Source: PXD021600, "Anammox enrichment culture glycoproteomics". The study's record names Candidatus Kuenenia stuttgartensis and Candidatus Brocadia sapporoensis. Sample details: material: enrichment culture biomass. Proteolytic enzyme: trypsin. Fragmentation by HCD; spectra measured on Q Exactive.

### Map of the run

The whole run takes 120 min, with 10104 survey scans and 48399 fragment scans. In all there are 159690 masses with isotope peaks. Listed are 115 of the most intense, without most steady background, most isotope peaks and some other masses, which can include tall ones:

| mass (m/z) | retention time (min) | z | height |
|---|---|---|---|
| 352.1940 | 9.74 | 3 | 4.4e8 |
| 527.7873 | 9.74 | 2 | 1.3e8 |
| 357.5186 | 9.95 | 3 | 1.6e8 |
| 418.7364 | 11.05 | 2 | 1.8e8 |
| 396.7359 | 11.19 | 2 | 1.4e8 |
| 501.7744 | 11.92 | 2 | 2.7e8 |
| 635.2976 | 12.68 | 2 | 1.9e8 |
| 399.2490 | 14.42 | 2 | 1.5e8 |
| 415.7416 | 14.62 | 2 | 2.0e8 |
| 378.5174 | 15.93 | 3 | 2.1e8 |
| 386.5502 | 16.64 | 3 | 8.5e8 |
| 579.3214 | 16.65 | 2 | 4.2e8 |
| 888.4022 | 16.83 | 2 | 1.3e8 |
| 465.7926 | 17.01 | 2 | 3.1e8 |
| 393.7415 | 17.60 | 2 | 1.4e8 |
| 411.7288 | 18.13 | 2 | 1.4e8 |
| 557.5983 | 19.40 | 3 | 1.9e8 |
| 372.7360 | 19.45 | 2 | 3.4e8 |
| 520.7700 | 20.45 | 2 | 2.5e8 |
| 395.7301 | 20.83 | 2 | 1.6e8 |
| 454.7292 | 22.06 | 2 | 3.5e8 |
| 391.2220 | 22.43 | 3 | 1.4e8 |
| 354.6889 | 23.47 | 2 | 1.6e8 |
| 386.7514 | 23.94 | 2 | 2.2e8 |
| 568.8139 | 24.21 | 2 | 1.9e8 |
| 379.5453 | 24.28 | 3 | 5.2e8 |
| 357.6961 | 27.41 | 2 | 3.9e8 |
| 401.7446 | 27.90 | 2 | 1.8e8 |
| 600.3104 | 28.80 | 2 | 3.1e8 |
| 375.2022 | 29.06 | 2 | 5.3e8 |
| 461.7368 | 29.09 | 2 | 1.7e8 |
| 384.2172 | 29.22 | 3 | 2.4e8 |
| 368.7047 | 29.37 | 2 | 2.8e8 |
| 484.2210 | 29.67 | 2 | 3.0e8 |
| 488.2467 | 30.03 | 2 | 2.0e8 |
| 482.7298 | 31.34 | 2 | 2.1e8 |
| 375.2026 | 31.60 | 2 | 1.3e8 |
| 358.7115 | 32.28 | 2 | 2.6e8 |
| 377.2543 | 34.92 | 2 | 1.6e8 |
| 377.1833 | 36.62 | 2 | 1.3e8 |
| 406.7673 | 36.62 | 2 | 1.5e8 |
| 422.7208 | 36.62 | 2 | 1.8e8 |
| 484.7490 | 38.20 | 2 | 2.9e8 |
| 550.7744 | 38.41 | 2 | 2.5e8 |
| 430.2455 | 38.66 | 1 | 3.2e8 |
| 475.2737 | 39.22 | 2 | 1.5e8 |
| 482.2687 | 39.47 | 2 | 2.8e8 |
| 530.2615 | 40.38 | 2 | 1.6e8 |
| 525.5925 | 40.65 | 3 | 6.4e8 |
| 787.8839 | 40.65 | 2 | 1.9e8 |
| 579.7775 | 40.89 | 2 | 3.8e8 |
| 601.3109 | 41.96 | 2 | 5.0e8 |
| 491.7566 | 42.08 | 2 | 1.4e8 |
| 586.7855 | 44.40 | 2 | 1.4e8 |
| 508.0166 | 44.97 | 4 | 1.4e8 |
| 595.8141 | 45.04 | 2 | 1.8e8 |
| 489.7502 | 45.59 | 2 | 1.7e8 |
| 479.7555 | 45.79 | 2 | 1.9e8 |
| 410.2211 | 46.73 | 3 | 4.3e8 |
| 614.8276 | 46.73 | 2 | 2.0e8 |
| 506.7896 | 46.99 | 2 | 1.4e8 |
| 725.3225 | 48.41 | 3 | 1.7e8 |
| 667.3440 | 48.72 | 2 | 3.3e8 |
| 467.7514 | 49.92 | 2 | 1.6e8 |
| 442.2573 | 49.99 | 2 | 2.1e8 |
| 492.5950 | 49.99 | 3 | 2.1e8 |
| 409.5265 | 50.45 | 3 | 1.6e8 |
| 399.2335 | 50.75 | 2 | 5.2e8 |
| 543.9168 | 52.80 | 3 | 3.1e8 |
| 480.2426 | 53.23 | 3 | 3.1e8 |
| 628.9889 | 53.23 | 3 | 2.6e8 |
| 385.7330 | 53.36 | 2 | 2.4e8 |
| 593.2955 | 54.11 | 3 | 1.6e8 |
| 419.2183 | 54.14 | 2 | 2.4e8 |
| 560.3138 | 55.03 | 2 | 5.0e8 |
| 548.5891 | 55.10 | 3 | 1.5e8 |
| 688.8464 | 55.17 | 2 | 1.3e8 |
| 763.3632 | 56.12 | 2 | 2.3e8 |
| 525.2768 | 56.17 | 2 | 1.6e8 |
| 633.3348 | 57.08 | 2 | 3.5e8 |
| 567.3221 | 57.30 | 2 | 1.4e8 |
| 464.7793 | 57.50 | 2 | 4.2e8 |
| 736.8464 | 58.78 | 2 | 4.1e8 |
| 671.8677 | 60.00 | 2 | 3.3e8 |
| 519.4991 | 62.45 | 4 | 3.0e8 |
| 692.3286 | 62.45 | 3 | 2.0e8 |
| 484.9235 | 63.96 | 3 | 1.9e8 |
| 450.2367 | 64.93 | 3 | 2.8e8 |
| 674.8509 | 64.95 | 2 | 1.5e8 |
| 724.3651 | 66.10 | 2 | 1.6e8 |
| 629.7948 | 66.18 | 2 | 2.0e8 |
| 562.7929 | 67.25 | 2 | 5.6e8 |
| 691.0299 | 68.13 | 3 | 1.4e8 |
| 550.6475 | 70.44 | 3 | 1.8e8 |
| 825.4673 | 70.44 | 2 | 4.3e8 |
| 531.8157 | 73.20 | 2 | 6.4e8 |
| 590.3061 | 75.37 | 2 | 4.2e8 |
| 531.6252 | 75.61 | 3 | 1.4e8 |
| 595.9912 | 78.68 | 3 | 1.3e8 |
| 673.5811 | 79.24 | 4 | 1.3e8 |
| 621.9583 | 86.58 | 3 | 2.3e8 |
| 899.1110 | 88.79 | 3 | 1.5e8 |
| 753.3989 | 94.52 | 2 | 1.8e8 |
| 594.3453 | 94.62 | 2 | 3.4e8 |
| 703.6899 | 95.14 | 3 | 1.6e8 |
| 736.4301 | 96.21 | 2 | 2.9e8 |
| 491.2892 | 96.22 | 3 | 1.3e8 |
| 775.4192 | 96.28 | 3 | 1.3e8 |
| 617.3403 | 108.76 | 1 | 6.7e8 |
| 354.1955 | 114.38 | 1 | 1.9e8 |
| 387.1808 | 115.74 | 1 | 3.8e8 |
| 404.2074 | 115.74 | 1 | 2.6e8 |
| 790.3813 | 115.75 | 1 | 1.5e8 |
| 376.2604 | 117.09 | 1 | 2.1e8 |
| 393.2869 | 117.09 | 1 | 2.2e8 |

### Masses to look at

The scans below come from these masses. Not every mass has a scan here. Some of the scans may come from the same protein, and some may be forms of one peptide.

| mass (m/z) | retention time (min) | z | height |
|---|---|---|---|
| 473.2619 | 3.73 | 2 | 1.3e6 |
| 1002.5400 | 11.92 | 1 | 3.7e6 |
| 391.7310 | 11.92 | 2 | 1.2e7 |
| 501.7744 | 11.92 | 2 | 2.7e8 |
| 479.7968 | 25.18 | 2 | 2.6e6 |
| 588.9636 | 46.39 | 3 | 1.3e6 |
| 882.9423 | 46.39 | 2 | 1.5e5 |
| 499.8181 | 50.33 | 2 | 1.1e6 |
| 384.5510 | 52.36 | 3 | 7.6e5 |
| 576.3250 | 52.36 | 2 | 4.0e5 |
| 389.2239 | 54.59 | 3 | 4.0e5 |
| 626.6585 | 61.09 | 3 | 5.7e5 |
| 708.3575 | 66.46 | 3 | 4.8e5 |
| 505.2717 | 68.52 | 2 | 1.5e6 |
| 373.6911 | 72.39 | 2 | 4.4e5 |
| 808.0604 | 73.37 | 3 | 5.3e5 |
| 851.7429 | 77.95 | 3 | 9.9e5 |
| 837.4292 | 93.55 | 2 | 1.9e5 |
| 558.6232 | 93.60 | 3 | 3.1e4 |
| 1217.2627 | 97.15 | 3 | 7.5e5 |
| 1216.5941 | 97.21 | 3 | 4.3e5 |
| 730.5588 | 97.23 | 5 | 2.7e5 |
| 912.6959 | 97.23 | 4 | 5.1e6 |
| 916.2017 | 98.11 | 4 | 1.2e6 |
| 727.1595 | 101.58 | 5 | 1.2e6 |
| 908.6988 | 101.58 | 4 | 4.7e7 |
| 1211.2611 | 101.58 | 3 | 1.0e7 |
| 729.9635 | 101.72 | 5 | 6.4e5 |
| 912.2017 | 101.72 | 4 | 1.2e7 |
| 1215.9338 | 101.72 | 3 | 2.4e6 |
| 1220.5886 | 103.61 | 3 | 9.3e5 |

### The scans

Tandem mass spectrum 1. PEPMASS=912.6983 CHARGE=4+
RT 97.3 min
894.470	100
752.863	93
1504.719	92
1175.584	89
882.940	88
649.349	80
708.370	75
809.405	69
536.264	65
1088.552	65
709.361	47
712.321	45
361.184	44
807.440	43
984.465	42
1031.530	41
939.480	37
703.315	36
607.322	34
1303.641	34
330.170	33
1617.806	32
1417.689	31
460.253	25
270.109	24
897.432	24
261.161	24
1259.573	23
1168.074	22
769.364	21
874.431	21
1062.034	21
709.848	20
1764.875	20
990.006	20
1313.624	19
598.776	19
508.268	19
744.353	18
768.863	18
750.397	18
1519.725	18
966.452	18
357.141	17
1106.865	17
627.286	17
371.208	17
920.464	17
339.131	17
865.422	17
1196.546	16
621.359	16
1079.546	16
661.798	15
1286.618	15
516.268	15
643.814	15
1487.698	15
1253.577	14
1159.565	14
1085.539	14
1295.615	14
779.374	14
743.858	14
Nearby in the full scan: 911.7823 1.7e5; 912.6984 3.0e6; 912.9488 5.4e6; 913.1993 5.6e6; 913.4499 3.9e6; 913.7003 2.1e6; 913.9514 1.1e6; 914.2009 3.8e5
Fragment annotation:
ion	m/z
y3 +DAR	361.184
y4 +V	460.253
y5 +F	607.322
y6 +T	708.370
y7 +V	807.440
y8 +S	894.470
y9 +H	1031.530
y9 2+	516.268
y10 +G	1088.552
y11 +S	1175.584
y12 +Q	1303.641
y13 +N	1417.689
y14 +S	1504.719
y14 2+	752.863
y15 +I	1617.806
y15 2+	809.405
y16 +F	1764.875
y16 2+	882.940
y17 2+ +L	939.480
y18 2+ +T	990.006
y20 2+ +GS	1062.034
y22 2+ +PD	1168.074
y31 3+	1106.865
b3 +TDL	330.170
b8	865.422
b10 +IT	1079.546
b12 +M(ox)S	1313.624
y10-NH3 2+	536.264
y12-NH3	1286.618
y12-NH3 2+	643.814
y14-NH3	1487.698
y14-H2O 2+	743.858
y14-NH3 2+	744.353
y16-NH3 2+	874.431
y22-NH3 2+	1159.565
b12-H2O	1295.615
int(LF)	261.161
int(PDG)	270.109
int(SPDG)	357.141
int(PGPFHI)	649.349
Possible sequences:
  TDLPGPFHITM(ox)SPDGSTLFISNQSGHSVTFVDAR | very high
Source protein: Hydrazine synthase subunit beta (kuste2859, Q1Q0T4, Kuenenia stuttgartiensis)

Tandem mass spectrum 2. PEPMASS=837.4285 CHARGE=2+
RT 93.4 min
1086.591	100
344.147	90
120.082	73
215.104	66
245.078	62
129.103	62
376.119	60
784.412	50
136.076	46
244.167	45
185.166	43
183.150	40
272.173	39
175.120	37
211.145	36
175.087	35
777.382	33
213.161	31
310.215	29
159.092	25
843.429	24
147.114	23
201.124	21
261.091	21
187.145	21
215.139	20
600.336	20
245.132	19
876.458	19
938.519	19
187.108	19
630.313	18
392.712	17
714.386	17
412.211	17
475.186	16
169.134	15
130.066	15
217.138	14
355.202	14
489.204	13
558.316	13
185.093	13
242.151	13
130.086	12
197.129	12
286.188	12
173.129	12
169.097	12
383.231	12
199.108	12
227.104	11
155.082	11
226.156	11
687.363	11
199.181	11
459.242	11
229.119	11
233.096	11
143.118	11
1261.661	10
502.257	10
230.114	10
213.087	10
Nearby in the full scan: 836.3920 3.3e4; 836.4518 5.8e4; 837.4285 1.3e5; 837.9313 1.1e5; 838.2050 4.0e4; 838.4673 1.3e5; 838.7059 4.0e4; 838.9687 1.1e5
Fragment annotation:
ion	m/z
y1 +K	147.114
y2 +P	244.167
y4 +EE	502.257
y6 +GA	630.313
y7 +F	777.382
y8 +V	876.458
y10 +PI	1086.591
y11 2+ +L	600.336
b2 +VD	215.104
b3 +E	344.147
b4 +M	475.186
y1-H2O	129.103
y1-NH3	130.086
y2-H2O	226.156
y3-H2O	355.202
a2	187.108
int(PIV)	310.215
int(DEM)	376.119
int(DEML)	489.204
imm F	120.082
Possible sequences:
  VDEMLPIVFGAEEPK | very high
Source protein: Lon protease (lon, Q1PXW3, Kuenenia stuttgartiensis)

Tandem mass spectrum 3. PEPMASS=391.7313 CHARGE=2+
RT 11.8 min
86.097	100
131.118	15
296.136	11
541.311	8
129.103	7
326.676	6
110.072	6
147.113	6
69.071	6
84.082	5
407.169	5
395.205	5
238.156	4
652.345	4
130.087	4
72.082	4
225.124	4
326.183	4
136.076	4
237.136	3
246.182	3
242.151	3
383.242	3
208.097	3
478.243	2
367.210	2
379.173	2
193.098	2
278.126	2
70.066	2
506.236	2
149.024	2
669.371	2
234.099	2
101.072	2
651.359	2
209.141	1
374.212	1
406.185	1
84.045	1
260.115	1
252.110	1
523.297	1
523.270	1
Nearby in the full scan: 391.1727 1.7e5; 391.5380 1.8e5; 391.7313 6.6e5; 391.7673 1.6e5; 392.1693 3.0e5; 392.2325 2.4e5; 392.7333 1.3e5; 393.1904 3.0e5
Fragment annotation:
ion	m/z
y1 +K	147.113
y2 +V	246.182
y3 +H	383.242
y5 +GT	541.311
y6 +Q	669.371
b2 +IQ	242.151
y1-H2O	129.103
y1-NH3	130.087
y5-H2O	523.297
y6-H2O	651.359
y6-NH3	652.345
y6-H2O 2+	326.183
y6-NH3 2+	326.676
b2-NH3	225.124
int(HV-CO)	209.141
int(HV)	237.136
int(GTH-H2O)	278.126
int(GTH)	296.136
int(GTHV)	395.205
imm V	72.082
imm Q-NH3	84.045
imm K-NH3	84.082
imm L/I	86.097
imm Q	101.072
imm H	110.072
Possible sequences:
  IQGTHVK | very high
Source protein: Hydrazine synthase subunit beta (kuste2859, Q1Q0T4, Kuenenia stuttgartiensis)

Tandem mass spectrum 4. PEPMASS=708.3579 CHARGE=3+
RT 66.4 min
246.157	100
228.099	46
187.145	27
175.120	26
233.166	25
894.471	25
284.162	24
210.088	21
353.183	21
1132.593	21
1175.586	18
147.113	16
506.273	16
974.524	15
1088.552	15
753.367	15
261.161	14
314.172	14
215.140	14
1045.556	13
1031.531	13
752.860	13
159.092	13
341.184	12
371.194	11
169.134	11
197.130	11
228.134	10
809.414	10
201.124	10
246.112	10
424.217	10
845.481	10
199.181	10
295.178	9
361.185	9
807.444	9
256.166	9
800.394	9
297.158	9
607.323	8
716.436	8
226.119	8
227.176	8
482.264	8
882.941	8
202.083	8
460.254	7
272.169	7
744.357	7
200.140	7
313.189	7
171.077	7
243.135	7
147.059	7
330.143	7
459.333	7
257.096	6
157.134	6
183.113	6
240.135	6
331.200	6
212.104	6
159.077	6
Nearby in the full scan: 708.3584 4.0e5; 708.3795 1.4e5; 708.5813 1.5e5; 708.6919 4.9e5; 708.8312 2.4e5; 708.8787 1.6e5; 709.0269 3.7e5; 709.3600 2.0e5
Relative to scan 1, the neutral mass is about 1524.71 Da lighter. The peaks in common include scan 1's y7, y8, y9, y10, y11, y14 2+, y15 2+ and y16 2+.
Fragment annotation:
ion	m/z
y1 +R	175.120
y2 +A	246.157
y3 +D	361.185
y4 +V	460.254
y5 +F	607.323
y7 +VT	807.444
y8 +S	894.471
y9 +H	1031.531
y10 +G	1088.552
y11 +S	1175.586
y14 2+ +SNQ	752.860
y15 2+ +I	809.414
y16 2+ +F	882.941
b3 +GST	246.112
y14-NH3 2+	744.357
y15-H2O 2+	800.394
b3-H2O	228.099
b4-H2O	341.184
int(IS-H2O)	183.113
int(TL-CO)	187.145
int(TL-H2O)	197.130
int(IS)	201.124
int(SN)	202.083
int(TL)	215.140
int(LF-CO)	233.166
int(LF)	261.161
int(SNQ)	330.143
y14 2+ isotope	753.367
Possible sequences:
  GSTLFISNQSGHSVTFVDAR | very high
Source protein: Hydrazine synthase subunit beta (kuste2859, Q1Q0T4, Kuenenia stuttgartiensis)

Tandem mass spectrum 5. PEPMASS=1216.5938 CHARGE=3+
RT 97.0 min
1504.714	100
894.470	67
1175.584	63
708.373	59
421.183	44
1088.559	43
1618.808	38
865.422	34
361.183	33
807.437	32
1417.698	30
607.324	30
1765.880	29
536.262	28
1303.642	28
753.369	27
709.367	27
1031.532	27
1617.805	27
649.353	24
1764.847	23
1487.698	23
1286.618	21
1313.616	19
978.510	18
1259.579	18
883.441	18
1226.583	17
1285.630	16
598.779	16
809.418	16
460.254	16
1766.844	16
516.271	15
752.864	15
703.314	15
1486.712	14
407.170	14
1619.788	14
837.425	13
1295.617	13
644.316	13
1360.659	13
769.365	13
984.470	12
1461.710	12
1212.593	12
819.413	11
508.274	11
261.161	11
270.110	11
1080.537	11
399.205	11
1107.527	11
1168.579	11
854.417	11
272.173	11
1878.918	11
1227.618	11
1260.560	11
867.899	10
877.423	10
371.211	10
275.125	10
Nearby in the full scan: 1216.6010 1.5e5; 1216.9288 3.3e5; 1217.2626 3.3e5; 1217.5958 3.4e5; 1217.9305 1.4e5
The same neutral mass as scan 1, at another charge and at about the same time. The peaks in common include scan 1's y11, y12, y13, y14, y14 2+, y15, y15 2+ and y16.
Fragment annotation:
ion	m/z
y3 +DAR	361.183
y4 +V	460.254
y5 +F	607.324
y6 +T	708.373
y7 +V	807.437
y8 +S	894.470
y9 +H	1031.532
y9 2+	516.271
y10 +G	1088.559
y11 +S	1175.584
y12 +Q	1303.642
y13 +N	1417.698
y14 +S	1504.714
y14 2+	752.864
y15 +I	1617.805
y15 2+	809.418
y16 +F	1764.847
b8	865.422
b9 +I	978.510
b11 +TM(ox)	1226.583
b12 +S	1313.616
y10-NH3 2+	536.262
y12-H2O	1285.630
y12-NH3	1286.618
y14-H2O	1486.712
y14-NH3	1487.698
b12-H2O	1295.617
b28-H2O 2+	1461.710
a8	837.425
int(LF)	261.161
int(PDG)	270.110
int(PGPF)	399.205
int(PGPFHI)	649.353
y14 2+ isotope	753.369
y15 isotope	1618.808
Possible sequences:
  TDLPGPFHITM(ox)SPDGSTLFISNQSGHSVTFVDAR | very high
Source protein: Hydrazine synthase subunit beta (kuste2859, Q1Q0T4, Kuenenia stuttgartiensis)

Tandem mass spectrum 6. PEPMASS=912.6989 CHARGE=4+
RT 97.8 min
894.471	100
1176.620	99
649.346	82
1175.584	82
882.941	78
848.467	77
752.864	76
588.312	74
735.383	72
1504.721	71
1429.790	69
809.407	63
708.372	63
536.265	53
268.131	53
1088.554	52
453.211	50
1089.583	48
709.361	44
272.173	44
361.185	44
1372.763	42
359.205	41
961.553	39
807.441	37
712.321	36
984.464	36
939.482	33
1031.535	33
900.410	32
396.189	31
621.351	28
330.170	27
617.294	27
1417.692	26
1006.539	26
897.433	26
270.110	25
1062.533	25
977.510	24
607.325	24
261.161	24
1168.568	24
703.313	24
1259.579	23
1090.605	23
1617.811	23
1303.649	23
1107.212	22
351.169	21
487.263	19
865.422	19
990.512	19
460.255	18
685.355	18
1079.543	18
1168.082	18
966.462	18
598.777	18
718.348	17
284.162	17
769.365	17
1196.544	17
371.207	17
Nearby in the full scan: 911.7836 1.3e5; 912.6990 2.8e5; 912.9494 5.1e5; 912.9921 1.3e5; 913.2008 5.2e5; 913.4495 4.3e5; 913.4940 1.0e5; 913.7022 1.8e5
Same precursor as scan 1 and at about the same time. The peaks in common include that scan's y13, y14, y14 2+, y15, y15 2+, y16 2+, y17 2+ and y22 2+.
Fragment annotation:
ion	m/z
y3 +DAR	361.185
y4 +V	460.255
y5 +F	607.325
y6 +T	708.372
y7 +V	807.441
y8 +S	894.471
y9 +H	1031.535
y10 +G	1088.554
y11 +S	1175.584
y12 +Q	1303.649
y13 +N	1417.692
y14 +S	1504.721
y14 2+	752.864
y15 +I	1617.811
y15 2+	809.407
y16 2+ +F	882.941
y17 2+ +L	939.482
y22 2+	1168.082
b3 +TDL	330.170
b8	865.422
b10 +IT	1079.543
y10-NH3 2+	536.265
int(PDG)	270.110
int(PGPFHI)	649.346
Possible sequences:
  TDLPGPFHITM(ox)SPDGSTLFISNQSGHSVTFVDAR | very high
Source protein: Hydrazine synthase subunit beta (kuste2859, Q1Q0T4, Kuenenia stuttgartiensis)

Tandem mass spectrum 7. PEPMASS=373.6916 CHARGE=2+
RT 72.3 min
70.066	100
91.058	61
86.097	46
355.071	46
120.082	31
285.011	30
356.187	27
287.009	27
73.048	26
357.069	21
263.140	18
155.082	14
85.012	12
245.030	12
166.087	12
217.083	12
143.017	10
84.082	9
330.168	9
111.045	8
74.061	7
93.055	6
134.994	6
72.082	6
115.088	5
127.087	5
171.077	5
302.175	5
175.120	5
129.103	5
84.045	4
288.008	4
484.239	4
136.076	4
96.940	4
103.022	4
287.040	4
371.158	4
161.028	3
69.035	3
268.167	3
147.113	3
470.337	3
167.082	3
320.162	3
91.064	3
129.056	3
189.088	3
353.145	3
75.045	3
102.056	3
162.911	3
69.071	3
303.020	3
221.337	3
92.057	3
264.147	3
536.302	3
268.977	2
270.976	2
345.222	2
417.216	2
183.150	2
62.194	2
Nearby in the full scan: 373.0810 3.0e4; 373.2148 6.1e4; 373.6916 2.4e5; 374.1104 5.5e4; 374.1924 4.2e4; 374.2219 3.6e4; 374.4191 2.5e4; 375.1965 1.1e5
Fragment annotation:
ion	m/z
y1 +F	166.087
y2 +P	263.140
y3 +G	320.162
y4 +P	417.216
b2 +TD	217.083
b3 +L	330.168
b5 +PG	484.239
a1	74.061
a2	189.088
a3	302.175
int(LPG)	268.167
imm P	70.066
imm L/I	86.097
imm F	120.082
Possible sequences:
  TDLPGPF | low
Source protein: Hydrazine synthase subunit beta (kuste2859, Q1Q0T4, Kuenenia stuttgartiensis), if the peptide is right

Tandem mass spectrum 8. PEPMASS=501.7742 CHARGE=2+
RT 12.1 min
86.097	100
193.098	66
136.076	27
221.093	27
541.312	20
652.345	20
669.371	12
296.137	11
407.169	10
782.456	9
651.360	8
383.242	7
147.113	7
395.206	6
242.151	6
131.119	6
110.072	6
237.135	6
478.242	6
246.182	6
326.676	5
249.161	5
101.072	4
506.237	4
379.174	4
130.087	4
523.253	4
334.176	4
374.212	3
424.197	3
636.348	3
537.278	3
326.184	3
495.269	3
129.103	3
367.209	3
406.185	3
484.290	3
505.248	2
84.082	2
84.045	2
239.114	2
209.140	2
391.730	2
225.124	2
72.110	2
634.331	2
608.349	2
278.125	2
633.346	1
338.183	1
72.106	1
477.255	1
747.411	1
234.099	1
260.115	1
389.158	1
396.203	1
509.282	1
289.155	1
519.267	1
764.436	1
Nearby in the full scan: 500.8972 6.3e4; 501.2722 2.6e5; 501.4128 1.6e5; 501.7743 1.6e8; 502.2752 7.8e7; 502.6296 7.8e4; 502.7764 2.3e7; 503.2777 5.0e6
Relative to scan 3, this peptide measures about 220.09 Da heavier. The two peak together, so the shorter may have broken off the longer in the ion source. Recurring here: scan 3's y1, y2, y3, y5 and y6.
Fragment annotation:
ion	m/z
y1 +K	147.113
y2 +V	246.182
y3 +H	383.242
y4 +T	484.290
y5 +G	541.312
y6 +Q	669.371
y7 +I	782.456
y7 2+	391.730
b2 +GY	221.093
b3 +I	334.176
y1-H2O	129.103
y1-NH3	130.087
y6-H2O	651.360
y6-NH3	652.345
y6-H2O 2+	326.184
y6-NH3 2+	326.676
a2	193.098
int(HV-CO)	209.140
int(HV)	237.135
int(TH)	239.114
int(IQ)	242.151
int(GTH-H2O)	278.125
int(GTH)	296.137
int(THV)	338.183
int(GTHV)	395.206
int(QGTH)	424.197
imm Q-NH3	84.045
imm K-NH3	84.082
imm L/I	86.097
imm Q	101.072
imm H	110.072
imm Y	136.076
Possible sequences:
  GYIQGTHVK | very high
Source protein: Hydrazine synthase subunit beta (kuste2859, Q1Q0T4, Kuenenia stuttgartiensis)

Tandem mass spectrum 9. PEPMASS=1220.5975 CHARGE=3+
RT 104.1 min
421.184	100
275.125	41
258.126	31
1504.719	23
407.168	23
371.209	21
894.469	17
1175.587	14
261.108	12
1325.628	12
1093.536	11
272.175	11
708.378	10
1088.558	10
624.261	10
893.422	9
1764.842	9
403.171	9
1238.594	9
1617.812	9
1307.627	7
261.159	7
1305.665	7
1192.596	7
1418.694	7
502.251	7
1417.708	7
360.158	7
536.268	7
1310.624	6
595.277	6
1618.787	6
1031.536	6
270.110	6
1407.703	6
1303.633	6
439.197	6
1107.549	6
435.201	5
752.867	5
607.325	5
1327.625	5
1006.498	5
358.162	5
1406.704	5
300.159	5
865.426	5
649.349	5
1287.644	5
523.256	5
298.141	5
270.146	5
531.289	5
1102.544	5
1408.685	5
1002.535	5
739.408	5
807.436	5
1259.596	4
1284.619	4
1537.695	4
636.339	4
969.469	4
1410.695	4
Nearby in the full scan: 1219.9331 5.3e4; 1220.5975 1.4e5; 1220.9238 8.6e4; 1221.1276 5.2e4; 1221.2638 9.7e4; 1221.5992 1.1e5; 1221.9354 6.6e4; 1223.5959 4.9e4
Compared with scan 6, the neutral mass is about 12.00 Da heavier. Shared peaks include scan 6's y9, y10, y11, y12, y13, y14, y14 2+ and y15.
Fragment annotation:
ion	m/z
y5	607.325
y6 +T	708.378
y7 +V	807.436
y8 +S	894.469
y9 +H	1031.536
y10 +G	1088.558
y11 +S	1175.587
y12 +Q	1303.633
y13 +N	1417.708
y14 +S	1504.719
y14 2+	752.867
y15 +I	1617.812
y16 +F	1764.842
y25 2+	1327.625
b3 +(fo)-TDL	358.162
b8	893.422
b9 +I	1006.498
b10 +T	1107.549
b11 +M	1238.594
b12 +S	1325.628
b14 +PD	1537.695
y10-NH3 2+	536.268
b12-H2O	1307.627
a8	865.426
int(PDG)	270.110
int(PGPFHI)	649.349
Possible sequences:
  (fo)-TDLPGPFHITMSPDGSTLFISNQSGHSVTFVDAR | low
  T(fo)DLPGPFHITMSPDGSTLFISNQSGHSVTFVDAR | very low
The peaks do not settle the modification site.
Source protein: Hydrazine synthase subunit beta (kuste2859, Q1Q0T4, Kuenenia stuttgartiensis), if the peptide is right

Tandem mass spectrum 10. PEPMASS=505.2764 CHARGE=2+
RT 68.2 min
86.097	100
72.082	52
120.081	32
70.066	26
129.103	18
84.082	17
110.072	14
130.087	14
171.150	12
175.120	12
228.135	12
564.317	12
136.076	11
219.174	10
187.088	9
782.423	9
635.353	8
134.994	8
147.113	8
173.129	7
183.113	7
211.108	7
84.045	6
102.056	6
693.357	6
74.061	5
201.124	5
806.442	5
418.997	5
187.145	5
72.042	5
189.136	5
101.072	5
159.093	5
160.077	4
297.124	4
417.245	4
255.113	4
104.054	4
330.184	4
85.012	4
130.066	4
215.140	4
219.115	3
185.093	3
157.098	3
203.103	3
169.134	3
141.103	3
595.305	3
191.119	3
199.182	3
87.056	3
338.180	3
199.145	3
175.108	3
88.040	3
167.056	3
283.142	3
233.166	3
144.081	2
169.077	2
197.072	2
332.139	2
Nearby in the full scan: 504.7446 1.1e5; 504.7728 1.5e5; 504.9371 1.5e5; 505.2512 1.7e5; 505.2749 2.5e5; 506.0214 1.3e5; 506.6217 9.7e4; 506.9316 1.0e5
Fragment annotation:
ion	m/z
y1 +R	175.120
y3 +VE(me)	417.245
y4 +F	564.317
y5 +A	635.353
y6 +F	782.423
b2 +LN	228.135
b2-NH3	211.108
int(FA-CO)	191.119
int(FA)	219.115
imm V	72.082
imm L/I	86.097
imm N	87.056
imm F	120.081
Possible sequences:
  LNFAFVE(me)R | low
  LNFAFVER(me) | very low
The peaks do not settle the modification site.
Source protein: Lon protease (lon, Q1PXW3, Kuenenia stuttgartiensis), if the peptide is right

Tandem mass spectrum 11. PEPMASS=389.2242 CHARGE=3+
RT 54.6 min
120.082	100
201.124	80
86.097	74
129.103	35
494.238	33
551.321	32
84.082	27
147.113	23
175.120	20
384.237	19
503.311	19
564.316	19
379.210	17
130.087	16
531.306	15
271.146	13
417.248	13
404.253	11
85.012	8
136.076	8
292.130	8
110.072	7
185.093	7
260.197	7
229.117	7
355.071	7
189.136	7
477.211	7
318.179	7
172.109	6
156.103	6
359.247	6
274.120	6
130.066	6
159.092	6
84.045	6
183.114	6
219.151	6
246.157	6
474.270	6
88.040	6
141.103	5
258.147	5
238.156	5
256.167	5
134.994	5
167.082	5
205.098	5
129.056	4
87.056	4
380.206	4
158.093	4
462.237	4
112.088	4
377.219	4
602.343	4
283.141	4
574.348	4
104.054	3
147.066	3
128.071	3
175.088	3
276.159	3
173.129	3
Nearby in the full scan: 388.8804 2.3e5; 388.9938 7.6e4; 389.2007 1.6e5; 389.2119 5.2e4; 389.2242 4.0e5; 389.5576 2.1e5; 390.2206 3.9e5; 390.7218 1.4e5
Fragment annotation:
ion	m/z
y1 +R	175.120
y2 +E(me)	318.179
y3 +V	417.248
y4 +F	564.316
b3 +RLN	384.237
b4 +F	531.306
b5 +A	602.343
y1-NH3	158.093
a4	503.311
a5	574.348
imm L/I	86.097
imm N	87.056
imm R-NH3	112.088
imm F	120.082
Possible sequences:
  RLNFAFVE(me)R | high
  RLNFAFVER(me) | very low
The peaks do not settle the modification site.
Source protein: Lon protease (lon, Q1PXW3, Kuenenia stuttgartiensis)

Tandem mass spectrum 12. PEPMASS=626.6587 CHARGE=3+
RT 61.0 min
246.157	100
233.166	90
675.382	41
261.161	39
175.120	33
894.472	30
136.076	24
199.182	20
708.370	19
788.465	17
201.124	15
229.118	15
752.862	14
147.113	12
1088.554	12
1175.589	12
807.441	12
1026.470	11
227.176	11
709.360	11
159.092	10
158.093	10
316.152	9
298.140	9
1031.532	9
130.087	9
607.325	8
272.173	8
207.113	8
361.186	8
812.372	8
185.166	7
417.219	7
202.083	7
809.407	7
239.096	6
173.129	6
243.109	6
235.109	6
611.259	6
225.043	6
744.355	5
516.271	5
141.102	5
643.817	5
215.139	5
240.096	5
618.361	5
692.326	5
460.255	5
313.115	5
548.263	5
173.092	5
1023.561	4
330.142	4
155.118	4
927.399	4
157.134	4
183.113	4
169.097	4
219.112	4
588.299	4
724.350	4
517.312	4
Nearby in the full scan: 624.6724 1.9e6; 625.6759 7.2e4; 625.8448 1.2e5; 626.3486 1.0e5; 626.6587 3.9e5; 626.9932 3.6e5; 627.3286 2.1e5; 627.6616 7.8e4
Compared with scan 4, this peptide measures about 245.10 Da lighter. Recurring here: scan 4's y5, y7, y8, y9, y10, y11, y14 2+ and y15 2+.
Fragment annotation:
ion	m/z
y1 +R	175.120
y2 +A	246.157
y3 +D	361.186
y4 +V	460.255
y5 +F	607.325
y6 +T	708.370
y7 +V	807.441
y8 +S	894.472
y9 +H	1031.532
y9 2+	516.271
y10 +G	1088.554
y11 +S	1175.589
y11 2+	588.299
y14 2+ +SNQ	752.862
y15 2+ +I	809.407
b2 +LF	261.161
y1-NH3	158.093
y12-NH3 2+	643.817
y14-NH3 2+	744.355
a2	233.166
int(IS-CO)	173.129
int(IS-H2O)	183.113
int(IS)	201.124
int(SN)	202.083
int(NQ)	243.109
int(SNQ)	330.142
Possible sequences:
  LFISNQSGHSVTFVDAR | very high
Source protein: Hydrazine synthase subunit beta (kuste2859, Q1Q0T4, Kuenenia stuttgartiensis)

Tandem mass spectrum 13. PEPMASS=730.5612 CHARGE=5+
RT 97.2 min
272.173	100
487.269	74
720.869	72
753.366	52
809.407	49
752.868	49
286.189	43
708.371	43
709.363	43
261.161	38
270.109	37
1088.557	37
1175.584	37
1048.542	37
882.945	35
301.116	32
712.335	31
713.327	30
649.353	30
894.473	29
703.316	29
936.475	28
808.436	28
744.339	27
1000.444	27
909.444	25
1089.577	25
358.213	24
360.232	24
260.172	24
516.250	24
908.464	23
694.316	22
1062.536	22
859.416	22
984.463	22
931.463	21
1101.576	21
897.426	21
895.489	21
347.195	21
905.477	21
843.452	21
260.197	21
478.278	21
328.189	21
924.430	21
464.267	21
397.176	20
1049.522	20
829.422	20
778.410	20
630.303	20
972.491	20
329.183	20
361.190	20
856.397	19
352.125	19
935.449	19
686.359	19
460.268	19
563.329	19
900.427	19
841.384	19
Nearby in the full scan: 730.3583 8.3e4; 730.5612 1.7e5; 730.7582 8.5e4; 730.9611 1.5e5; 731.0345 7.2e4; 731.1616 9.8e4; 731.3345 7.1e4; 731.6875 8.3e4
Fragment annotation:
ion	m/z
y3 +DAR	361.190
y6 +TFV	708.371
y8 +SV	894.473
y10 +GH	1088.557
y11 +S	1175.584
y14 2+ +SNQ	752.868
y15 2+ +I	809.407
y16 2+ +F	882.945
y14 2+ isotope	753.366
Possible sequences:
  TDLPGPFHITM(ox)SPDGSTLFISNQSGHSVTFVDAR isolated at M+1 | low
  TDLP(ox)GPFHITMSPDGSTLFISNQSGHSVTFVDAR isolated at M+1 | very low
The peaks do not settle the modification site.
Source protein: Hydrazine synthase subunit beta (kuste2859, Q1Q0T4, Kuenenia stuttgartiensis), if the peptide is right

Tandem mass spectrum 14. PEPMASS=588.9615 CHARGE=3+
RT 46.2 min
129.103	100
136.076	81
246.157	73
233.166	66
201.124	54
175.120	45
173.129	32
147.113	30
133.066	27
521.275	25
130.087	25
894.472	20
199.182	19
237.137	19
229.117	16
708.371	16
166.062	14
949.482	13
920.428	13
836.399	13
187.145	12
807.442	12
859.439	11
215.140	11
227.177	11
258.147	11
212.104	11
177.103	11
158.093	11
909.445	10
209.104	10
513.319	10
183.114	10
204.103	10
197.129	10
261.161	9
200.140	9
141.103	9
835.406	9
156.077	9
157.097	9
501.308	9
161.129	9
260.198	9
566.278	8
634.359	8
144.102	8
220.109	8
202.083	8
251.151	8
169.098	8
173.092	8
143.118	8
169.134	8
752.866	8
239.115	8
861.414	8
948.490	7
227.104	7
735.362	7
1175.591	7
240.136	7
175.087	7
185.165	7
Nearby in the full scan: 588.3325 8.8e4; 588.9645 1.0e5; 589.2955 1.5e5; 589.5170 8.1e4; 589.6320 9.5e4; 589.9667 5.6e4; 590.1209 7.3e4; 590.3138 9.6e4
Against scan 12, the neutral mass is about 113.09 Da lighter. The peaks in common include that scan's y1, y2, y6, y7, y8, y11 and y14 2+.
Fragment annotation:
ion	m/z
y1 +R	175.120
y2 +A	246.157
y6	708.371
y7 +V	807.442
y8 +S	894.472
y11 +SGH	1175.591
y14 2+ +SNQ	752.866
b2 +FI	261.161
y1-NH3	158.093
a2	233.166
Possible sequences:
  FISNQSGHSVTFVDAR | high
Source protein: Hydrazine synthase subunit beta (kuste2859, Q1Q0T4, Kuenenia stuttgartiensis)

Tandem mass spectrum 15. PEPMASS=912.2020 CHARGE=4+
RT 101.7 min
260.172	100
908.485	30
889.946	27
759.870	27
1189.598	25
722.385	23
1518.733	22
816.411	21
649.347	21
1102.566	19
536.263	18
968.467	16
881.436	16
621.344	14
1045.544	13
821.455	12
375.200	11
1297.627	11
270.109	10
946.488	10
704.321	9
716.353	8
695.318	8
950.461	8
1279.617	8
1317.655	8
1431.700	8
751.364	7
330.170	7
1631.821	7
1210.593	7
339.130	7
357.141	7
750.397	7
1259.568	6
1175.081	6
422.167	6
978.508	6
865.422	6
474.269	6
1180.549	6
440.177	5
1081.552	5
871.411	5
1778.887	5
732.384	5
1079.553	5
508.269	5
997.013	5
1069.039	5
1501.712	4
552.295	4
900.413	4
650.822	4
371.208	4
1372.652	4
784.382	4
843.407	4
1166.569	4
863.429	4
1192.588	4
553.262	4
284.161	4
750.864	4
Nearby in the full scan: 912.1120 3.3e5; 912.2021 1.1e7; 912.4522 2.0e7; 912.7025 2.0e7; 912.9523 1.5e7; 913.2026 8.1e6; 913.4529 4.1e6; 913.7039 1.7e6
Against scan 1, the neutral mass is about 1.99 Da lighter. Recurring here: that scan's b3, b8 and b10.
Fragment annotation:
ion	m/z
y2 +AR(me)	260.172
y3 +D	375.200
y4 +V	474.269
y6 +TF	722.385
y7 +V	821.455
y8 +S	908.485
y9 +H	1045.544
y10 +G	1102.566
y11 +S	1189.598
y12 +Q	1317.655
y13 +N	1431.700
y13 2+	716.353
y14 +S	1518.733
y14 2+	759.870
y15 +I	1631.821
y15 2+	816.411
y16 +F	1778.887
y16 2+	889.946
y17 2+ +L	946.488
y18 2+ +T	997.013
y20 2+ +GS	1069.039
y21 3+ +D	751.364
y22 2+ +P	1175.081
b3 +TDL	330.170
b8	865.422
b9 +I	978.508
b10 +T	1079.553
b11 +M	1210.593
b12 +S	1297.627
y12-NH3 2+	650.822
y14-NH3	1501.712
y14-H2O 2+	750.864
y16-NH3 2+	881.436
y22-NH3 2+	1166.569
b11-H2O	1192.588
b12-H2O	1279.617
int(PDG)	270.109
int(SPDG)	357.141
int(PGPFH)	536.263
int(PGPFHI)	649.347
Possible sequences:
  TDLPGPFHITMSPDGSTLFISNQSGHSVTFVDAR(me) | high
Source protein: Hydrazine synthase subunit beta (kuste2859, Q1Q0T4, Kuenenia stuttgartiensis)

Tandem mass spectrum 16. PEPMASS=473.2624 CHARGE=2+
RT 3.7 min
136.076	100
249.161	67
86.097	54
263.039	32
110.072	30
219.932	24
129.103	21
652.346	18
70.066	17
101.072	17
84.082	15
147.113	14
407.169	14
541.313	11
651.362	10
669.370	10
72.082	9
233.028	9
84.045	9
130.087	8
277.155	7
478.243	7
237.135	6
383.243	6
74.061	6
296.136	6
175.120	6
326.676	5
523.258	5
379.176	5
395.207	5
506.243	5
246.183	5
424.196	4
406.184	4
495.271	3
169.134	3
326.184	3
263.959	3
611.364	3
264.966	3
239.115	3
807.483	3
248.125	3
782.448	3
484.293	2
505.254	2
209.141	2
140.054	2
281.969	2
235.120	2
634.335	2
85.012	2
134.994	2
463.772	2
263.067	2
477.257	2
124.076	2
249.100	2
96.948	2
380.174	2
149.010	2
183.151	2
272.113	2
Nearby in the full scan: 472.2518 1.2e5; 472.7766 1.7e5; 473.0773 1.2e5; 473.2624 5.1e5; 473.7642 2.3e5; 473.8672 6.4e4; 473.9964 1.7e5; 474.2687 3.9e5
Against scan 8, the neutral mass is about 57.02 Da lighter. The peaks in common include that scan's y1, y2, y3, y4, y5, y6 and y7. Shifted by that mass: that scan's b3 to 277.155 (b2 here).
Fragment annotation:
ion	m/z
y1 +K	147.113
y2 +V	246.183
y3 +H	383.243
y4 +T	484.293
y5 +G	541.313
y6 +Q	669.370
y7 +I	782.448
b2 +YI	277.155
y1-H2O	129.103
y1-NH3	130.087
y6-H2O	651.362
y6-NH3	652.346
y6-H2O 2+	326.184
y6-NH3 2+	326.676
a2	249.161
int(HV-CO)	209.141
int(HV)	237.135
int(TH)	239.115
int(GTH)	296.136
int(GTHV)	395.207
int(QGTH)	424.196
imm V	72.082
imm T	74.061
imm Q-NH3	84.045
imm K-NH3	84.082
imm L/I	86.097
imm Q	101.072
imm H	110.072
imm Y	136.076
Possible sequences:
  YIQGTHVK | very high
Source protein: Hydrazine synthase subunit beta (kuste2859, Q1Q0T4, Kuenenia stuttgartiensis)

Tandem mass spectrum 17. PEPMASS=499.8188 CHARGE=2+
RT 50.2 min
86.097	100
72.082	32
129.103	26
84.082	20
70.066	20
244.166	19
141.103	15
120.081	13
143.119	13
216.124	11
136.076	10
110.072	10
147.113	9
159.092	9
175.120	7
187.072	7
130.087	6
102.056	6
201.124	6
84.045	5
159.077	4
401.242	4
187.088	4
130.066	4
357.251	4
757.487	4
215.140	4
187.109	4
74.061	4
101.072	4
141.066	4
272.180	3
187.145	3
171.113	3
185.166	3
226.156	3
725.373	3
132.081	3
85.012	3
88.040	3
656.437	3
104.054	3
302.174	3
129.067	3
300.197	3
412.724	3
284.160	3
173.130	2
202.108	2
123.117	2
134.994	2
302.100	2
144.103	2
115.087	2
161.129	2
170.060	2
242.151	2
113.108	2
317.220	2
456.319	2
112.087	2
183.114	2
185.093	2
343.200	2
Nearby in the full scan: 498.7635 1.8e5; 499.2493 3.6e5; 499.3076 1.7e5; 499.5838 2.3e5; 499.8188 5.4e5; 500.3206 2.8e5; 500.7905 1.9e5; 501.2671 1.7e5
Fragment annotation:
ion	m/z
y1 +K	147.113
y2 +P	244.166
y3 +L	357.251
y4 +V	456.319
y6 +TV	656.437
y7 +T	757.487
b2 +AG	129.067
b3 +I	242.151
b4 +T	343.200
y1-H2O	129.103
y1-NH3	130.087
y2-H2O	226.156
a2	101.072
int(GI-CO)	143.119
int(GI)	171.113
int(TV-CO)	173.130
int(TV-H2O)	183.114
int(IT-CO)	187.145
int(TV)	201.124
int(IT)	215.140
int(TTV-H2O)	284.160
int(TTV)	302.174
int(TTVV)	401.242
imm P	70.066
imm V	72.082
imm T	74.061
imm K-NH3	84.082
imm L/I	86.097
Possible sequences:
  AGITTVVLPK | very high
Source protein: Lon protease (lon, Q1PXW3, Kuenenia stuttgartiensis)

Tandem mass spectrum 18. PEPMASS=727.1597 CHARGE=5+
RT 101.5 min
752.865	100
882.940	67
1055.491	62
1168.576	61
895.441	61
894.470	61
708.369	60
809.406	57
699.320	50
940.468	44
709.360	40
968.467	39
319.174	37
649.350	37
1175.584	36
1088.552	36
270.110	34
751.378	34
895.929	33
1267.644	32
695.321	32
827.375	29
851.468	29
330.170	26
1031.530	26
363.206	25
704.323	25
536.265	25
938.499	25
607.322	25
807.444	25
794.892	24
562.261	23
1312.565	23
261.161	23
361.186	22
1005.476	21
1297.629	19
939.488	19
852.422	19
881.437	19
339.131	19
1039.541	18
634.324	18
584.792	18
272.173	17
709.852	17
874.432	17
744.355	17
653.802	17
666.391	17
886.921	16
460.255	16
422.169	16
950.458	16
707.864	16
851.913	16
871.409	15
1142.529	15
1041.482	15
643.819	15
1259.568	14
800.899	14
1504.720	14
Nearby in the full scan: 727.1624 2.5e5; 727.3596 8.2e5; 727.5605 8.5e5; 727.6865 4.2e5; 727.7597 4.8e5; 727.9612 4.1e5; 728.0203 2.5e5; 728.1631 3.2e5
Compared with scan 15, this peptide measures about 14.02 Da lighter. Recurring here: that scan's b3 and b12. Shifted by that mass: that scan's y3 to 361.186, y4 to 460.255, y6 to 708.369, y7 to 807.444, y8 to 894.470.
Fragment annotation:
ion	m/z
y3 +DAR	361.186
y4 +V	460.255
y5 +F	607.322
y6 +T	708.369
y7 +V	807.444
y8 +S	894.470
y9 +H	1031.530
y10 +G	1088.552
y11 +S	1175.584
y14 +SNQ	1504.720
y14 2+	752.865
y15 2+ +I	809.406
y16 2+ +F	882.940
y17 2+ +L	939.488
b3 +TDL	330.170
b12	1297.629
y10-NH3 2+	536.265
y12-NH3 2+	643.819
y14-NH3 2+	744.355
y15-NH3 2+	800.899
y16-NH3 2+	874.432
int(PDG)	270.110
int(PGPFHI)	649.350
Possible sequences:
  TDLPGPFHITMSPDGSTLFISNQSGHSVTFVDAR | high
Source protein: Hydrazine synthase subunit beta (kuste2859, Q1Q0T4, Kuenenia stuttgartiensis)
Apparently also in the isolation window: VAGYSNSSFVIDLQHQDGSR, charge 3, m/z 727.35; its peaks: y3 319.174, y5 562.261, y6 699.320, y7 827.375, y8 940.468, y9 1055.491, y10 1168.576, y11 1267.644

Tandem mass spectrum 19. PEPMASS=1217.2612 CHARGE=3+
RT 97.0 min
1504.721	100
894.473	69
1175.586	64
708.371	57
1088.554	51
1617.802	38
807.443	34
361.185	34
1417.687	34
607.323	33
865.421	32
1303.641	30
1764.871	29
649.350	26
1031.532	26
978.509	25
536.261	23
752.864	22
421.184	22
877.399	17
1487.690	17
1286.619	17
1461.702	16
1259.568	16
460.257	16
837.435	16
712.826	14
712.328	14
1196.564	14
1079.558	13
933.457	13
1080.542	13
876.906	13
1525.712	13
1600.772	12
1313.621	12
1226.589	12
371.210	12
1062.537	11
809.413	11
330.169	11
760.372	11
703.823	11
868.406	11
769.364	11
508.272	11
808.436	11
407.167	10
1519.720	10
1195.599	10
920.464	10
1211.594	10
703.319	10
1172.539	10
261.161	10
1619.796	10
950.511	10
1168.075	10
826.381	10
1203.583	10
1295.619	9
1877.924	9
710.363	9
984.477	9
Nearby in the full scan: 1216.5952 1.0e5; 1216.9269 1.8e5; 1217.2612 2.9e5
Fragment annotation:
ion	m/z
y3 +DAR	361.185
y4 +V	460.257
y5 +F	607.323
y6 +T	708.371
y7 +V	807.443
y8 +S	894.473
y9 +H	1031.532
y10 +G	1088.554
y11 +S	1175.586
y12 +Q	1303.641
y13 +N	1417.687
y14 +S	1504.721
y14 2+	752.864
y15 +I	1617.802
y15 2+	809.413
y16 +F	1764.871
y22 2+	1168.075
y23 2+ +S	1211.594
b3 +TDL	330.169
b8	865.421
b9 +I	978.509
b10 +T	1079.558
b11 +M(ox)	1226.589
b12 +S	1313.621
b14 +PD	1525.712
y10-NH3 2+	536.261
y12-NH3	1286.619
y14-NH3	1487.690
y15-NH3	1600.772
b12-H2O	1295.619
b16-H2O 2+	826.381
b17-H2O 2+	876.906
b28-H2O 2+	1461.702
a8	837.435
a9	950.511
int(LF)	261.161
int(PGPFHI)	649.350
Possible sequences:
  TDLPGPFHITM(ox)SPDGSTLFISNQSGHSVTFVDAR isolated at M+2 | very high
Source protein: Hydrazine synthase subunit beta (kuste2859, Q1Q0T4, Kuenenia stuttgartiensis)

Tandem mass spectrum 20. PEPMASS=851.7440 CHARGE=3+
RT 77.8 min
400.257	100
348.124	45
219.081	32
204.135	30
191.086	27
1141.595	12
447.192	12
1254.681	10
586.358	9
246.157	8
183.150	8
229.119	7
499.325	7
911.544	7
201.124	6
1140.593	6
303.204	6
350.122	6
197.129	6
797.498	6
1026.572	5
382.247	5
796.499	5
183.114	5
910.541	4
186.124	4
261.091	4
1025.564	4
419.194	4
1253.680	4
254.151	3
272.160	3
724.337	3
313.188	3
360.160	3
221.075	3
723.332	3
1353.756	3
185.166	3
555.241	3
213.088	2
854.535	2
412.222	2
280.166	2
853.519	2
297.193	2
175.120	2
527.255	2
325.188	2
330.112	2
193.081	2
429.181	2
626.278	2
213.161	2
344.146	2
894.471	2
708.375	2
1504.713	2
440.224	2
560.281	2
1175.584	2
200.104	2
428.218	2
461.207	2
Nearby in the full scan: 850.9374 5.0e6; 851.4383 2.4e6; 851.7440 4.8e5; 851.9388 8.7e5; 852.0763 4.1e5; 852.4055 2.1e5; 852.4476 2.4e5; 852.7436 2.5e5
Compared with scan 4, the neutral mass is about 430.16 Da heavier. Shared peaks include scan 4's y1, y2, y8 and y11.
Fragment annotation:
ion	m/z
y1 +R	175.120
y2 +A	246.157
y6	708.375
y8 +SV	894.471
y11 +SGH	1175.584
y14 +SNQ	1504.713
b2 +MS	219.081
a2	191.086
Possible sequences:
  MSPDGSTLFISNQSGHSVTFVDAR | high
Source protein: Hydrazine synthase subunit beta (kuste2859, Q1Q0T4, Kuenenia stuttgartiensis)

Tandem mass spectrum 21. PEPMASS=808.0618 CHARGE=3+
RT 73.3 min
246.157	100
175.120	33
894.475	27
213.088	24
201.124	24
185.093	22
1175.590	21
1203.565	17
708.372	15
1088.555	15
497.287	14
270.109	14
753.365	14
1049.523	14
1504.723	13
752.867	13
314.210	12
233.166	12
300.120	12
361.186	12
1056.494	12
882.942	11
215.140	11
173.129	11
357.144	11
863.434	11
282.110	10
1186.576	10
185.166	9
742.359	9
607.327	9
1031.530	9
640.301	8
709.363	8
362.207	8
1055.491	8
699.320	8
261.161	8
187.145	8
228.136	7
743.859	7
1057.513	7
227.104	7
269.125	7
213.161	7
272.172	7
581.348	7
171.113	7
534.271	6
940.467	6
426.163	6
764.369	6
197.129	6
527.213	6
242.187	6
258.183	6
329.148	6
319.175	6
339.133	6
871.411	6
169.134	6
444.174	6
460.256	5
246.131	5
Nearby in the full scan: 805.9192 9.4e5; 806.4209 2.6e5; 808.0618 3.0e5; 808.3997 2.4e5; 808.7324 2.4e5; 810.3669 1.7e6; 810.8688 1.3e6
Compared with scan 20, this peptide measures about 131.05 Da lighter. The peaks in common include that scan's y1, y2, y6, y8, y11 and y14.
Fragment annotation:
ion	m/z
y1 +R	175.120
y2 +A	246.157
y3 +D	361.186
y4 +V	460.256
y5 +F	607.327
y6 +T	708.372
y8 +SV	894.475
y9 +H	1031.530
y10 +G	1088.555
y11 +S	1175.590
y14 +SNQ	1504.723
y14 2+	752.867
y16 2+ +FI	882.942
b2 +SP	185.093
b3 +D	300.120
b4 +G	357.144
b5 +S	444.174
y14-H2O 2+	743.859
b3-H2O	282.110
b4-H2O	339.133
b5-H2O	426.163
b6-H2O	527.213
b7-H2O	640.301
a4	329.148
int(IS-CO)	173.129
int(TL-CO)	187.145
int(TL-H2O)	197.129
int(IS)	201.124
int(PD)	213.088
int(TL)	215.140
int(LF-CO)	233.166
int(LF)	261.161
int(PDG)	270.109
int(TLF)	362.207
y14 2+ isotope	753.365
Possible sequences:
  SPDGSTLFISNQSGHSVTFVDAR | very high
Source protein: Hydrazine synthase subunit beta (kuste2859, Q1Q0T4, Kuenenia stuttgartiensis)

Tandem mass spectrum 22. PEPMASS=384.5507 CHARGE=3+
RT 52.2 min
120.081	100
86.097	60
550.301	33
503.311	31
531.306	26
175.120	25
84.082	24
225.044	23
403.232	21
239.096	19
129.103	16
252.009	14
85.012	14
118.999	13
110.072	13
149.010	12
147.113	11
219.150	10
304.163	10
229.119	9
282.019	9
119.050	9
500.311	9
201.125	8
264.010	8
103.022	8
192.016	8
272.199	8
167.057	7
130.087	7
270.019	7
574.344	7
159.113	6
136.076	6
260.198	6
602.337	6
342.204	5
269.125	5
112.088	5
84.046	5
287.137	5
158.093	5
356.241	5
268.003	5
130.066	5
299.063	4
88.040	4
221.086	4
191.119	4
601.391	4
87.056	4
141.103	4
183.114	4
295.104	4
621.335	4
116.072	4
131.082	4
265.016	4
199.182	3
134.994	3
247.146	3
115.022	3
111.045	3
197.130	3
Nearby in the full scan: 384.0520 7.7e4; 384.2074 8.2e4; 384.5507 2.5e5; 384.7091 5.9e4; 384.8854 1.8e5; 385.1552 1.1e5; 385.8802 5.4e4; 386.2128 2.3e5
Relative to scan 11, this peptide measures about 14.02 Da lighter. The peaks in common include that scan's b4, b5 and y1. Moved by the same mass: that scan's y2 to 304.163, y3 to 403.232, y4 to 550.301.
Fragment annotation:
ion	m/z
y1 +R	175.120
y2 +E	304.163
y3 +V	403.232
y4 +F	550.301
y5 +A	621.335
b4	531.306
b5 +A	602.337
y1-NH3	158.093
y2-NH3	287.137
a3	356.241
a4	503.311
a5	574.344
int(VE-CO)	201.125
int(FV-CO)	219.150
int(VE)	229.119
int(FV)	247.146
imm E-H2O	84.046
imm L/I	86.097
imm N	87.056
imm R-NH3	112.088
imm F	120.081
Possible sequences:
  RLNFAFVER | very high
Source protein: Lon protease (lon, Q1PXW3, Kuenenia stuttgartiensis)

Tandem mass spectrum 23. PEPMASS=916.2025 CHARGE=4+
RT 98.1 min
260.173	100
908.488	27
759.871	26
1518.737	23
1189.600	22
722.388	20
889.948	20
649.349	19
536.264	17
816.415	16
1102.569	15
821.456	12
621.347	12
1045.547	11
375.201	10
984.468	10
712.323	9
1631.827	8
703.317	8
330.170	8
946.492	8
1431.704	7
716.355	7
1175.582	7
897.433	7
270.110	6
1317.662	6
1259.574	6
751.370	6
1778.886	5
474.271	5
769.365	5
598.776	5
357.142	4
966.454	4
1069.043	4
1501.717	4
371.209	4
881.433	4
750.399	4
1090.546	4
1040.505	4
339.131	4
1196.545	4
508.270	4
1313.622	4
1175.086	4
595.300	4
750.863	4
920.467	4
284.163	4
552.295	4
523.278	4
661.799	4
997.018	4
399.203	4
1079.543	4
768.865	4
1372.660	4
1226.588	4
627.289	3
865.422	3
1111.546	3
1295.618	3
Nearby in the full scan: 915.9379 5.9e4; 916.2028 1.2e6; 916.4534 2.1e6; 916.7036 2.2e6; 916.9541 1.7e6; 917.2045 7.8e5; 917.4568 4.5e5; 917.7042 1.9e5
Against scan 6, the neutral mass is about 14.01 Da heavier. Recurring here: scan 6's b3 and b8. Moved by the same mass: that scan's y3 to 375.201, y4 to 474.271, y6 to 722.388, y7 to 821.456, y8 to 908.488.
Fragment annotation:
ion	m/z
y2 +AR(me)	260.173
y3 +D	375.201
y4 +V	474.271
y6 +TF	722.388
y7 +V	821.456
y8 +S	908.488
y9 +H	1045.547
y9 2+	523.278
y10 +G	1102.569
y11 +S	1189.600
y11 2+	595.300
y12 +Q	1317.662
y13 +N	1431.704
y13 2+	716.355
y14 +S	1518.737
y14 2+	759.871
y15 +I	1631.827
y15 2+	816.415
y16 +F	1778.886
y16 2+	889.948
y17 2+ +L	946.492
y18 2+ +T	997.018
y20 2+ +GS	1069.043
y21 3+ +D	751.370
y22 2+ +P	1175.086
y31 3+	1111.546
b3 +TDL	330.170
b8	865.422
b11 +ITM(ox)	1226.588
b12 +S	1313.622
y14-NH3	1501.717
y14-H2O 2+	750.863
y16-NH3 2+	881.433
b12-H2O	1295.618
int(PDG)	270.110
int(SPDG)	357.142
int(PGPF)	399.203
int(PGPFH)	536.264
int(PGPFHI)	649.349
y22 2+ isotope	1175.582
Possible sequences:
  TDLPGPFHITM(ox)SPDGSTLFISNQSGHSVTFVDAR(me) | moderate
Source protein: Hydrazine synthase subunit beta (kuste2859, Q1Q0T4, Kuenenia stuttgartiensis), if the peptide is right

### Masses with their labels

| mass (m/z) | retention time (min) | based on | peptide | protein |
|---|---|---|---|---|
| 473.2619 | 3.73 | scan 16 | YIQGTHVK | kuste2859 |
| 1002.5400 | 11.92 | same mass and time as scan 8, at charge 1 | GYIQGTHVK | kuste2859 |
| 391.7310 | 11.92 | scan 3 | IQGTHVK | kuste2859 |
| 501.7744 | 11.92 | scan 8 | GYIQGTHVK | kuste2859 |
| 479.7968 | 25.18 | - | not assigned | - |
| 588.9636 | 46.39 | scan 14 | FISNQSGHSVTFVDAR | kuste2859 |
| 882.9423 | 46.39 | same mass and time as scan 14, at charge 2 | FISNQSGHSVTFVDAR | kuste2859 |
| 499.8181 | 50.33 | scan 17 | AGITTVVLPK | lon |
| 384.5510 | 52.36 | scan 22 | RLNFAFVER | lon |
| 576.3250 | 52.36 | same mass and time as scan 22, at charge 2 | RLNFAFVER | lon |
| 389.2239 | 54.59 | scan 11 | RLNFAFVE(me)R (site uncertain) | lon |
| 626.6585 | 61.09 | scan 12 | LFISNQSGHSVTFVDAR | kuste2859 |
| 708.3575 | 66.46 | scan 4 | GSTLFISNQSGHSVTFVDAR | kuste2859 |
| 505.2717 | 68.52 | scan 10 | LNFAFVE(me)R (uncertain) | lon, if the peptide is right |
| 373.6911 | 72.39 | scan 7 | TDLPGPF (only a guess) | kuste2859, if the peptide is right |
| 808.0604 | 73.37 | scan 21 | SPDGSTLFISNQSGHSVTFVDAR | kuste2859 |
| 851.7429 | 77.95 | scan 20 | MSPDGSTLFISNQSGHSVTFVDAR | kuste2859 |
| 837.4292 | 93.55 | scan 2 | VDEMLPIVFGAEEPK | lon |
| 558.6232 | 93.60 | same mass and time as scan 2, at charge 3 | VDEMLPIVFGAEEPK | lon |
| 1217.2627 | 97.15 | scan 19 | TDLPGPFHITM(ox)SPDGSTLFISNQSGHSVTFVDAR isolated at M+2 | kuste2859 |
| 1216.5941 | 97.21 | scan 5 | TDLPGPFHITM(ox)SPDGSTLFISNQSGHSVTFVDAR | kuste2859 |
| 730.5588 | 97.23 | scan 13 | TDLPGPFHITM(ox)SPDGSTLFISNQSGHSVTFVDAR isolated at M+1 (uncertain) | kuste2859, if the peptide is right |
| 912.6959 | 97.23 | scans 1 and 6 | TDLPGPFHITM(ox)SPDGSTLFISNQSGHSVTFVDAR | kuste2859 |
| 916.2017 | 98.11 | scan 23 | TDLPGPFHITM(ox)SPDGSTLFISNQSGHSVTFVDAR(me) (uncertain) | kuste2859, if the peptide is right |
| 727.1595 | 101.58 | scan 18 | TDLPGPFHITMSPDGSTLFISNQSGHSVTFVDAR | kuste2859 |
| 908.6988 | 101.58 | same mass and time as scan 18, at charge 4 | TDLPGPFHITMSPDGSTLFISNQSGHSVTFVDAR | kuste2859 |
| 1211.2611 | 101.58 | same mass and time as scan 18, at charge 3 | TDLPGPFHITMSPDGSTLFISNQSGHSVTFVDAR | kuste2859 |
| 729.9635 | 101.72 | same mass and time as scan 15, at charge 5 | TDLPGPFHITMSPDGSTLFISNQSGHSVTFVDAR(me) | kuste2859 |
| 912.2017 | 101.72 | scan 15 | TDLPGPFHITMSPDGSTLFISNQSGHSVTFVDAR(me) | kuste2859 |
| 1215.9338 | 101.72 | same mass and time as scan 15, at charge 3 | TDLPGPFHITMSPDGSTLFISNQSGHSVTFVDAR(me) | kuste2859 |
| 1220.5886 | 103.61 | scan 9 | (fo)-TDLPGPFHITMSPDGSTLFISNQSGHSVTFVDAR (uncertain) | kuste2859, if the peptide is right |

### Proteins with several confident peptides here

- Scans 1, 3, 4, 5, 6, 8, 12, 14, 15, 16, 18, 19, 20 and 21: 9 peptides of Hydrazine synthase subunit beta (kuste2859, Q1Q0T4, Kuenenia stuttgartiensis). These scans cover residues 35-77 of its 386 residues. Scans 7, 9, 13 and 23 may belong here too.
- Scans 2, 11, 17 and 22: 3 peptides of Lon protease (lon, Q1PXW3, Kuenenia stuttgartiensis). These scans cover residues 755-764 and 780-803 of its 805 residues. Scan 10 may belong here too.